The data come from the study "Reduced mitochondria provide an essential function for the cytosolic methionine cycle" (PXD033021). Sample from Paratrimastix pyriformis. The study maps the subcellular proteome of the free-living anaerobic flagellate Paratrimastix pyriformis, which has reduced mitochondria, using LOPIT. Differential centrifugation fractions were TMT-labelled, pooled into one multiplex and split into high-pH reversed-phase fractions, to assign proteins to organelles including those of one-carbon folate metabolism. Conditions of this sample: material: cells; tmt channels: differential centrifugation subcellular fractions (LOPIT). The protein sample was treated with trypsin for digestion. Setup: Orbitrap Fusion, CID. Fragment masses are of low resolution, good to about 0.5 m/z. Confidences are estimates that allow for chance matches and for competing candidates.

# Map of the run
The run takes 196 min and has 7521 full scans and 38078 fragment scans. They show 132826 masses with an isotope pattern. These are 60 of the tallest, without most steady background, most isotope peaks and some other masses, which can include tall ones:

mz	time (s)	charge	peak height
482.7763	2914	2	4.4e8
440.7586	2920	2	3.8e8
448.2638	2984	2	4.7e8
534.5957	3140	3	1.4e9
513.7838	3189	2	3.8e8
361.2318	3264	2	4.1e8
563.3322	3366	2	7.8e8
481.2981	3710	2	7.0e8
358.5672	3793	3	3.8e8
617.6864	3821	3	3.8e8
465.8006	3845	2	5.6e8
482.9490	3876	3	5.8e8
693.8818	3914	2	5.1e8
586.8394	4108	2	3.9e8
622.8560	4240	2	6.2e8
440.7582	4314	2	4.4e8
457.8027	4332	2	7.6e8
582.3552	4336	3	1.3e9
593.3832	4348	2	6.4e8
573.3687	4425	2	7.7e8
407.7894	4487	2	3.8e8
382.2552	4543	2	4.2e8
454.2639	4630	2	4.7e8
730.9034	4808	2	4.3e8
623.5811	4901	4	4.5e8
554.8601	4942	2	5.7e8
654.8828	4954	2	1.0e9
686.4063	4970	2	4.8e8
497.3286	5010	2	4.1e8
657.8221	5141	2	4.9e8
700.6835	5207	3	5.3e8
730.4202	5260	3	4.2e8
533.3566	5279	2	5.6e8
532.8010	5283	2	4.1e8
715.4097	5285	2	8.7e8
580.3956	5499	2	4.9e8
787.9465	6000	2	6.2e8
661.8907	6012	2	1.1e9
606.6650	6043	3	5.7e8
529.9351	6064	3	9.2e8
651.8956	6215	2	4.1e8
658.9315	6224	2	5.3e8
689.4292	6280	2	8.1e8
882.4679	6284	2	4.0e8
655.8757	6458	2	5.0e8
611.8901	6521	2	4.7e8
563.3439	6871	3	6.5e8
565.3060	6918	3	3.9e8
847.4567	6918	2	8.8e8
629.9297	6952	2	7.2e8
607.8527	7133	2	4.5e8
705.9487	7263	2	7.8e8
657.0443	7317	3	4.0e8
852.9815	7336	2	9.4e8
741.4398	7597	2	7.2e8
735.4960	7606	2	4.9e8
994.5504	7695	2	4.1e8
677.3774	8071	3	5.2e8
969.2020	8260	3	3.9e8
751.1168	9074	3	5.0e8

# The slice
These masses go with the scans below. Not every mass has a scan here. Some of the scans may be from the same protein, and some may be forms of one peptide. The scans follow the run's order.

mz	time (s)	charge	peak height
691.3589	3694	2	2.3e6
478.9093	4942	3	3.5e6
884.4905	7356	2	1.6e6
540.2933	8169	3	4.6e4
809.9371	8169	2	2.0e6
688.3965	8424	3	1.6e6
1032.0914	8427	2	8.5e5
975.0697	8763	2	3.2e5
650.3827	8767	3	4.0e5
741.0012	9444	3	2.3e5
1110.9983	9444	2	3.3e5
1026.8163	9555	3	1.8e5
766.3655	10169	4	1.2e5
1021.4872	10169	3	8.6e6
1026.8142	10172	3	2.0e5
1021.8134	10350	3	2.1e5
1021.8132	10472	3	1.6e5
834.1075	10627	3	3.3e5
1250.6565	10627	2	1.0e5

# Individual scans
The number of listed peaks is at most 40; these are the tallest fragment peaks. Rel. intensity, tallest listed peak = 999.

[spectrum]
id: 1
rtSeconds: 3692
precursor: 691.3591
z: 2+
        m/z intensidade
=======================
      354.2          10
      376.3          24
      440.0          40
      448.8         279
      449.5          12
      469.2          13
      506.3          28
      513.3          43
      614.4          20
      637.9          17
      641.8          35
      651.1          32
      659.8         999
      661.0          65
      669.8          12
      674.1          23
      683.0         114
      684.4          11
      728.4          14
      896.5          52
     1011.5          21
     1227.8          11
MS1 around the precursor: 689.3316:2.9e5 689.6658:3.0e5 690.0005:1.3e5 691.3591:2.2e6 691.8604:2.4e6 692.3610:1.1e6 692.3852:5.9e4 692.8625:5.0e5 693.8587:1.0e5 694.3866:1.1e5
Proposed sequence: [TMT6plex]-TTNWQTM[Oxidation]VR, weak
Fragment matches: nothing assigned

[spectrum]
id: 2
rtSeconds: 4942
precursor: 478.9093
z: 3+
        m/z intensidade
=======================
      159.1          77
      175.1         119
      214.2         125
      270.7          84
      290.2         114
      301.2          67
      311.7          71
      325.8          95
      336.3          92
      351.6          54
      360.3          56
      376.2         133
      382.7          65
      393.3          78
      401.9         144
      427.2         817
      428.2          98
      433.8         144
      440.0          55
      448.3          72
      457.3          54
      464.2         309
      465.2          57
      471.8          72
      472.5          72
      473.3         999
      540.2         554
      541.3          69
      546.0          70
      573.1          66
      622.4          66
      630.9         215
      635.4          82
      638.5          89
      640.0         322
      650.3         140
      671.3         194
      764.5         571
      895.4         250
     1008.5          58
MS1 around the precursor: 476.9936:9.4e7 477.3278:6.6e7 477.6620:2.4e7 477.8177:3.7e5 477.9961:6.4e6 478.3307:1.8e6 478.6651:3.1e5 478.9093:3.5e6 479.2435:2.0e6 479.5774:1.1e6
Proposed sequence: [TMT6plex]-AYWNMLHDR, very strong
Fragment matches:
175.1,y1
290.2,y2
427.2,y3
214.2,y3++
540.2,y4
270.7,y4++
671.3,y5
336.3,y5++
393.3,y6++
301.2,b1
464.2,b2
650.3,b3
325.8,b3++
764.5,b4
382.7,b4++
895.4,b5
448.3,b5++
1008.5,b6
630.9,b8++
473.3,p-H2O+++
159.1,W immonium
428.2,y3 isotope
465.2,b2 isotope
541.3,y4 isotope

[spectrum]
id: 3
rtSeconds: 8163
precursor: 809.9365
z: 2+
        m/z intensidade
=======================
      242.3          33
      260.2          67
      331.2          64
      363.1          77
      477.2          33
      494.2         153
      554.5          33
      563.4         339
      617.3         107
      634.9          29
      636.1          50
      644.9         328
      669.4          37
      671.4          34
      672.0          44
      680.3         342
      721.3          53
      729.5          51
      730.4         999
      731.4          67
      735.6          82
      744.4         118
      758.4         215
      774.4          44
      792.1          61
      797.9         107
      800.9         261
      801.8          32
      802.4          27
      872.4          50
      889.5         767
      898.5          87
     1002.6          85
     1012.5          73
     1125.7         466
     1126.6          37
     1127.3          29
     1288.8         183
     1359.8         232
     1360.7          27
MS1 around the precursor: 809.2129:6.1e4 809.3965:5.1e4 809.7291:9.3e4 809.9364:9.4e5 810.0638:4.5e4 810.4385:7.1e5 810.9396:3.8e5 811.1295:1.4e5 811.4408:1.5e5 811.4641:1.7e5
Proposed sequence: [TMT6plex]-NDGTLPANIYAQL, very strong
Fragment matches:
260.2,y2
331.2,y3
494.2,y4
721.3,y6
889.5,y8
1002.6,y9
617.3,b4
730.4,b5
898.5,b7
1012.5,b8
1125.7,b9
1288.8,b10
1359.8,b11
242.3,y2-H2O
477.2,y4-NH3
774.4,y7-H2O
872.4,y8-NH3
800.9,p-H2O++
731.4,b5 isotope
1126.6,b9 isotope
1360.7,b11 isotope

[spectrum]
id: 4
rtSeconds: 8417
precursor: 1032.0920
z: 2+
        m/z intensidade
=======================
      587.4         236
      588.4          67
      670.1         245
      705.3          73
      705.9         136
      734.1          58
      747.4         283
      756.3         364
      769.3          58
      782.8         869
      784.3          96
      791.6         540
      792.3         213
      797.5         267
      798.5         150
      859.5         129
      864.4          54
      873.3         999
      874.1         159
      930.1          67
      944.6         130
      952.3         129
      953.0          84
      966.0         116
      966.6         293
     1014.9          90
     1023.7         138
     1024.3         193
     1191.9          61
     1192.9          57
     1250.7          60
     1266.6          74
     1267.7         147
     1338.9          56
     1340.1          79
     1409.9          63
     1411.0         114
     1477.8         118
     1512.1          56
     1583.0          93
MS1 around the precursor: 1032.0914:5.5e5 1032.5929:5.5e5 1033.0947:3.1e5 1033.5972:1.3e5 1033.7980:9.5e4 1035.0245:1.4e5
Proposed sequence: [TMT6plex]-K[TMT6plex]PLPPSLFATAYWN, very strong
Fragment matches:
1266.6,y11
587.4,b1
797.5,b3
1191.9,b7
1338.9,b8
670.1,b8++
1409.9,b9
756.3,b10++
791.6,b11++
873.3,b12++
588.4,b1 isotope
798.5,b3 isotope
1192.9,b7 isotope

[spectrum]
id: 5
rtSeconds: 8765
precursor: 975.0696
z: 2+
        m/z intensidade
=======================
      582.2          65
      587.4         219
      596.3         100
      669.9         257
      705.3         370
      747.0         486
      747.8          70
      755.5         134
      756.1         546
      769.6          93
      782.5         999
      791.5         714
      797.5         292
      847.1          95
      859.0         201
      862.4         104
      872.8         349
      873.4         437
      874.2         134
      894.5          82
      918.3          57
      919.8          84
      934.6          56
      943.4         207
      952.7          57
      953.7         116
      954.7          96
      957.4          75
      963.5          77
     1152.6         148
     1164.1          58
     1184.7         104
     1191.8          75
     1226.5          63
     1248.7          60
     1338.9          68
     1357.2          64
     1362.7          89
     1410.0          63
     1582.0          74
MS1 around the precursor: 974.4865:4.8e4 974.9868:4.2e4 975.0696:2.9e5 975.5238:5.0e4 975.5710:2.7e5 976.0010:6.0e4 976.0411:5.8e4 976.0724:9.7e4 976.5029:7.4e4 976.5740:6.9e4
Relative to scan 4, the neutral mass is about 114.04 Da lighter. The peaks in common include scan 4's b3, b7, b8, b8++, b9, b10++, b11++ and b12++. Shifted by that mass: scan 4's y11 to 1152.6 (y10 here).
Proposed sequence: [TMT6plex]-K[TMT6plex]PLPPSLFATAYW, very strong
Fragment matches:
1152.6,y10
1362.7,y12
587.4,b1
797.5,b3
894.5,b4
1191.8,b7
596.3,b7++
1338.9,b8
669.9,b8++
1410.0,b9
705.3,b9++
756.1,b10++
1582.0,b11
791.5,b11++
873.4,b12++
747.0,b10-H2O++
769.6,a3
963.5,a5

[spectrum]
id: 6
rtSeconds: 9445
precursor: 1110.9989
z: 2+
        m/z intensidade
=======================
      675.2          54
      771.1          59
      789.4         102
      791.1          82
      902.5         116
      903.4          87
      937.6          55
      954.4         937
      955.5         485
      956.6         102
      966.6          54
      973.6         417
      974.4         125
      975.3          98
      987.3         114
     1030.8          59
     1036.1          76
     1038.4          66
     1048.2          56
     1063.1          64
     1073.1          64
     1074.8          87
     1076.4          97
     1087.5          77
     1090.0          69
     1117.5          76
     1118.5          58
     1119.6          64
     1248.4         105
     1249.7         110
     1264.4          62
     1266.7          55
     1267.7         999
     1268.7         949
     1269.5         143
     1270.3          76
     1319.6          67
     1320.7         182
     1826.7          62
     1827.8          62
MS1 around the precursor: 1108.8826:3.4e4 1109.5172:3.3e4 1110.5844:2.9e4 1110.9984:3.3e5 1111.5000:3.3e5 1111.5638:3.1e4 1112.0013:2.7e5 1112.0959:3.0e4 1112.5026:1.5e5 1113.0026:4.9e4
Proposed sequence: [TMT6plex]-LSEDDLAMYPSEMDFTQ, strong
Fragment matches:
954.4,y8
1117.5,y9
1248.4,y10
1319.6,y11
789.4,b5
902.5,b6
973.6,b7
1267.7,b9
1249.7,b9-H2O
955.5,y8 isotope
974.4,b7 isotope
1118.5,y9 isotope
1268.7,b9 isotope

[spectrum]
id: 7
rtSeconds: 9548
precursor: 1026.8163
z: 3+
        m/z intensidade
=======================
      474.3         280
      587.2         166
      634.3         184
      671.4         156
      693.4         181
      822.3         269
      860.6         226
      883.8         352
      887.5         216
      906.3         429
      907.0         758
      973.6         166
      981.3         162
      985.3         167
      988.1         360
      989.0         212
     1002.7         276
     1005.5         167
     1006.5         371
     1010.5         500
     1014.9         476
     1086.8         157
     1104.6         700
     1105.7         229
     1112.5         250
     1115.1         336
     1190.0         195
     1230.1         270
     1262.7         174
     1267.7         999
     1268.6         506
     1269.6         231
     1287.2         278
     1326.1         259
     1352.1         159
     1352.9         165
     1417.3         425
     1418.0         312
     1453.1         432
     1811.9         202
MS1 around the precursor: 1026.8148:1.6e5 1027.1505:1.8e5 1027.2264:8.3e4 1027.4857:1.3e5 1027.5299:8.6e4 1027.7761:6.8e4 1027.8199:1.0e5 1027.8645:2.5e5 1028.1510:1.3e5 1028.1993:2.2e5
Compared with scan 6, this peptide measures about 857.44 Da heavier. The peaks in common include scan 6's b7 and b9. Moved by the same mass: that scan's y8 to 1811.9 (y15 here).
Proposed sequence: [TMT6plex]-LSEDDLAMYPSEM[Oxidation]DFTQC[Carbamidomethyl]LIEVAR, strong
Fragment matches:
474.3,y4
860.6,y7
1811.9,y15
906.3,y15++
988.1,y16++
973.6,b7
1104.6,b8
1267.7,b9
634.3,b9++
1190.0,b18++
1417.3,b22++
1453.1,b23++
1105.7,b8 isotope
1268.6,b9 isotope

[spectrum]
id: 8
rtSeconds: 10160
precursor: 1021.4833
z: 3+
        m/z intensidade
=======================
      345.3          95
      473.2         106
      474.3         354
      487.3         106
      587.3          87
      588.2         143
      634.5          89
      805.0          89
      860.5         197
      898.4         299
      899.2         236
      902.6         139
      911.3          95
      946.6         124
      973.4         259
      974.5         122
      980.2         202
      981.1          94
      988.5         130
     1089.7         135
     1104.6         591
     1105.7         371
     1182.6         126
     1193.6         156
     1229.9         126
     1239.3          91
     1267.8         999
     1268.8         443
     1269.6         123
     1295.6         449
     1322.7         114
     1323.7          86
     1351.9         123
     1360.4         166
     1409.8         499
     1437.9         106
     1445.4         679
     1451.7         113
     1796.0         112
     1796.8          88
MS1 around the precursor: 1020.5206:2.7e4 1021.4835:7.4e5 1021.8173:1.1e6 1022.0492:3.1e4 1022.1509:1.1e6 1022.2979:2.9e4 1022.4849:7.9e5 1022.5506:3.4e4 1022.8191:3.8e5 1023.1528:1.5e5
Relative to scan 7, this peptide measures about 16.00 Da lighter. The peaks in common include scan 7's b7, b8, b9, b9++, y4 and y7. Shifted by that mass, divided by the ion's charge: that scan's y15 to 1796.0, y15++ to 898.4, y16++ to 980.2.
Proposed sequence: [TMT6plex]-LSEDDLAMYPSEMDFTQC[Carbamidomethyl]LIEVAR, very strong
Fragment matches:
345.3,y3
474.3,y4
587.3,y5
860.5,y7
988.5,y8
1089.7,y9
1351.9,y11
1796.0,y15
898.4,y15++
980.2,y16++
902.6,b6
973.4,b7
1104.6,b8
1267.8,b9
634.5,b9++
1451.7,b11
1229.9,b19-H2O++
974.5,b7 isotope
1105.7,b8 isotope
1268.8,b9 isotope
1796.8,y15 isotope

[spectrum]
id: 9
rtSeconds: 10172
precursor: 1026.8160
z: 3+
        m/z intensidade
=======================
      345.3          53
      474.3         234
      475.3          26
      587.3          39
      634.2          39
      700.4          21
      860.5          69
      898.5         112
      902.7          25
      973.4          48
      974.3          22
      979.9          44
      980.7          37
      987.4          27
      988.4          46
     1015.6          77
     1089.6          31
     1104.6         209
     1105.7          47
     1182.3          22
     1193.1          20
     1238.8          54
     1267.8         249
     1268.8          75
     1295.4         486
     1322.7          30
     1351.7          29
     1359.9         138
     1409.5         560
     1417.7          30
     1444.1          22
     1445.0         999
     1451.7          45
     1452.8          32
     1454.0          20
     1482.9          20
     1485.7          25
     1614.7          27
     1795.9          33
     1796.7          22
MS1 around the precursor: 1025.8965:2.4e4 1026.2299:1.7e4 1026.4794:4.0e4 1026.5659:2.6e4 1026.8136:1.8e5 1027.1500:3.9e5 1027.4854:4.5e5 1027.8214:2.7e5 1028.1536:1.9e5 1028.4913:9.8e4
Same precursor as scan 7, but 10 min later. Recurring here: scan 7's b7, b8, b9, y4 and y7.
Proposed sequence: [TMT6plex]-LSEDDLAMYPSEM[Oxidation]DFTQC[Carbamidomethyl]LIEVAR, moderate / [TMT6plex]-LSEDDLAM[Oxidation]YPSEMDFTQC[Carbamidomethyl]LIEVAR, very weak
Same sequence; the site is what is uncertain.
Fragment matches (best match):
345.3,y3
474.3,y4
587.3,y5
700.4,y6
860.5,y7
1089.6,y9
1351.7,y11
902.7,b6
973.4,b7
1104.6,b8
1267.8,b9
1451.7,b11
1359.9,y23-H2O++
475.3,y4 isotope
974.3,b7 isotope
1105.7,b8 isotope
1268.8,b9 isotope

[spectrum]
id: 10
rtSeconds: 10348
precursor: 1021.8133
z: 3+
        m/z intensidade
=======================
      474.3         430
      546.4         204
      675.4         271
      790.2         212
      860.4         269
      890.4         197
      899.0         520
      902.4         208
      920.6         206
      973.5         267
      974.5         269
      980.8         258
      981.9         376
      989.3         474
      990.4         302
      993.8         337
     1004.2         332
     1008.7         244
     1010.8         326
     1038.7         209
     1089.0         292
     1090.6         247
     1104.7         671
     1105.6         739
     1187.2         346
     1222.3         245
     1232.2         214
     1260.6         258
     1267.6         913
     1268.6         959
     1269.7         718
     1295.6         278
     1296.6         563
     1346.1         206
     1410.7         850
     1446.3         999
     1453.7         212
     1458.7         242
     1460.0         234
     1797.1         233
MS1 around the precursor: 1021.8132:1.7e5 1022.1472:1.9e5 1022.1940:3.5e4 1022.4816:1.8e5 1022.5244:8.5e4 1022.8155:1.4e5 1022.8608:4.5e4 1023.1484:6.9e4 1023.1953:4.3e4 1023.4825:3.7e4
Relative to scan 8, this peptide measures about 0.99 Da heavier. Recurring here: that scan's b6, b7, b8, b9, y4 and y7.
Proposed sequence: [TMT6plex]-LSEDDLAMYPSEMDFTQ[Deamidated]C[Carbamidomethyl]LIEVAR, strong
Fragment matches:
474.3,y4
860.4,y7
989.3,y8
1090.6,y9
899.0,y15++
980.8,y16++
902.4,b6
973.5,b7
1104.7,b8
1267.6,b9
1295.6,b20++
890.4,y15-H2O++ or y15-NH3++
990.4,y8 isotope

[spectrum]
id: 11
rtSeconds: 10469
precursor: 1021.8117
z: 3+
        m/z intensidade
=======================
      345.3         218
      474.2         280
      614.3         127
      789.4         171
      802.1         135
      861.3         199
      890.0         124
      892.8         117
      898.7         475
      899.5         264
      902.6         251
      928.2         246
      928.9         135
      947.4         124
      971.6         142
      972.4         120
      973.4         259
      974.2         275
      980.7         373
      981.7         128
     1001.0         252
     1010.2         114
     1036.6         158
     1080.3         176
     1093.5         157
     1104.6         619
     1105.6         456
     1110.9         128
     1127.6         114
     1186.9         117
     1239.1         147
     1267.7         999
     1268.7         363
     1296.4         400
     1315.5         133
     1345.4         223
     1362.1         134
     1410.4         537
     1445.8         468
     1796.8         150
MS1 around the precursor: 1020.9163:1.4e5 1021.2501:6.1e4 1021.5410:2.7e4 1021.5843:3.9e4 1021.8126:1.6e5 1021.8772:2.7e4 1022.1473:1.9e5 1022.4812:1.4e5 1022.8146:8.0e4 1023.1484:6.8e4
Same precursor as scan 10, but 2 min later. Recurring here: that scan's b6, b7, b8, b9, y4, y15++ and y16++.
Proposed sequence: [TMT6plex]-LSEDDLAMYPSEMDFTQ[Deamidated]C[Carbamidomethyl]LIEVAR, weak
Fragment matches:
345.3,y3
474.2,y4
1796.8,y15
898.7,y15++
980.7,y16++
789.4,b5
902.6,b6
973.4,b7
1104.6,b8
1267.7,b9
1239.1,b19++
890.0,y15-H2O++
1093.5,b17-H2O++
971.6,y8-H2O or y16-H2O++
1186.9,y20-H2O++ or y20-NH3++
1105.6,b8 isotope
1268.7,b9 isotope

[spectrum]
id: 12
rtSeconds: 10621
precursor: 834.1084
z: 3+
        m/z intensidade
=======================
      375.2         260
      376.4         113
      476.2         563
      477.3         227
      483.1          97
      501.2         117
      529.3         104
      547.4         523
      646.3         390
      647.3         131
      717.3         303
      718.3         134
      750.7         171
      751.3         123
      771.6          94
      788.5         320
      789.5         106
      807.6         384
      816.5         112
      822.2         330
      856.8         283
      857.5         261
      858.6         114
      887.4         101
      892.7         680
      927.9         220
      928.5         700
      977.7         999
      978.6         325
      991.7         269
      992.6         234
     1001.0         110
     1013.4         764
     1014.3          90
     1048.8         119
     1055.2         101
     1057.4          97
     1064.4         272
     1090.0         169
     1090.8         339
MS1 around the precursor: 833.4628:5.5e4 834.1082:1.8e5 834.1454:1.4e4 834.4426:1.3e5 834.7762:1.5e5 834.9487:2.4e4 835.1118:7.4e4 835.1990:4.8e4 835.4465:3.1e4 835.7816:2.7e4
Proposed sequence: NDGTLPANIYAQLELVAAVATAER, strong
Fragment matches:
375.2,y3
476.2,y4
547.4,y5
646.3,y6
717.3,y7
788.5,y8
887.4,y9
1057.4,y20++
501.2,b5
750.7,b14++
807.6,b15++
856.8,b16++
892.7,b17++
927.9,b18++
977.7,b19++
1013.4,b20++
529.3,y5-H2O
483.1,b5-H2O
1090.0,b22-H2O++
477.3,y4 isotope
647.3,y6 isotope
718.3,y7 isotope
789.5,y8 isotope

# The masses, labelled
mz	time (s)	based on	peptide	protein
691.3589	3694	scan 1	[TMT6plex]-TTNWQTM[Oxidation]VR (uncertain)	E3 ubiquitin-protein ligase HERC2 (A0ABQ8UH86), if the peptide is right
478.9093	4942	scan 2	[TMT6plex]-AYWNMLHDR	E3 ubiquitin-protein ligase HERC2 (A0ABQ8UH86)
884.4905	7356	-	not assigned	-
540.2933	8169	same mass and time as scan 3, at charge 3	[TMT6plex]-NDGTLPANIYAQL	E3 ubiquitin-protein ligase HERC2 (A0ABQ8UH86)
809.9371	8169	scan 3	[TMT6plex]-NDGTLPANIYAQL	E3 ubiquitin-protein ligase HERC2 (A0ABQ8UH86)
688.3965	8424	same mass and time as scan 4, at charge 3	[TMT6plex]-K[TMT6plex]PLPPSLFATAYWN	E3 ubiquitin-protein ligase HERC2 (A0ABQ8UH86)
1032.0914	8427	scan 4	[TMT6plex]-K[TMT6plex]PLPPSLFATAYWN	E3 ubiquitin-protein ligase HERC2 (A0ABQ8UH86)
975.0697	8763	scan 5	[TMT6plex]-K[TMT6plex]PLPPSLFATAYW	E3 ubiquitin-protein ligase HERC2 (A0ABQ8UH86)
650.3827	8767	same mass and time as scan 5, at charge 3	[TMT6plex]-K[TMT6plex]PLPPSLFATAYW	E3 ubiquitin-protein ligase HERC2 (A0ABQ8UH86)
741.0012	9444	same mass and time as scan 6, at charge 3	[TMT6plex]-LSEDDLAMYPSEMDFTQ	E3 ubiquitin-protein ligase HERC2 (A0ABQ8UH86)
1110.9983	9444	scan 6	[TMT6plex]-LSEDDLAMYPSEMDFTQ	E3 ubiquitin-protein ligase HERC2 (A0ABQ8UH86)
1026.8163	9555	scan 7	[TMT6plex]-LSEDDLAMYPSEM[Oxidation]DFTQC[Carbamidomethyl]LIEVAR	E3 ubiquitin-protein ligase HERC2 (A0ABQ8UH86)
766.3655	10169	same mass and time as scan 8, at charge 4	[TMT6plex]-LSEDDLAMYPSEMDFTQC[Carbamidomethyl]LIEVAR	E3 ubiquitin-protein ligase HERC2 (A0ABQ8UH86)
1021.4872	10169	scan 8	[TMT6plex]-LSEDDLAMYPSEMDFTQC[Carbamidomethyl]LIEVAR	E3 ubiquitin-protein ligase HERC2 (A0ABQ8UH86)
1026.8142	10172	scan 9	[TMT6plex]-LSEDDLAMYPSEM[Oxidation]DFTQC[Carbamidomethyl]LIEVAR (site uncertain)	E3 ubiquitin-protein ligase HERC2 (A0ABQ8UH86)
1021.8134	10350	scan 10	[TMT6plex]-LSEDDLAMYPSEMDFTQ[Deamidated]C[Carbamidomethyl]LIEVAR	E3 ubiquitin-protein ligase HERC2 (A0ABQ8UH86)
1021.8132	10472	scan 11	[TMT6plex]-LSEDDLAMYPSEMDFTQ[Deamidated]C[Carbamidomethyl]LIEVAR (uncertain)	E3 ubiquitin-protein ligase HERC2 (A0ABQ8UH86), if the peptide is right
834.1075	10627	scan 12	NDGTLPANIYAQLELVAAVATAER	E3 ubiquitin-protein ligase HERC2 (A0ABQ8UH86)
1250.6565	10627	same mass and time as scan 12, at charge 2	NDGTLPANIYAQLELVAAVATAER	E3 ubiquitin-protein ligase HERC2 (A0ABQ8UH86)

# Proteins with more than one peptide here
- Scans 2, 3, 4, 5, 6, 7, 8, 9, 10 and 12: 7 peptides of E3 ubiquitin-protein ligase HERC2 (PAPYR_6903, A0ABQ8UH86). These scans cover residues 3276-3299, 3327-3350 and 3359-3377 of its 4214 residues. Scans 1 and 11 may belong here too.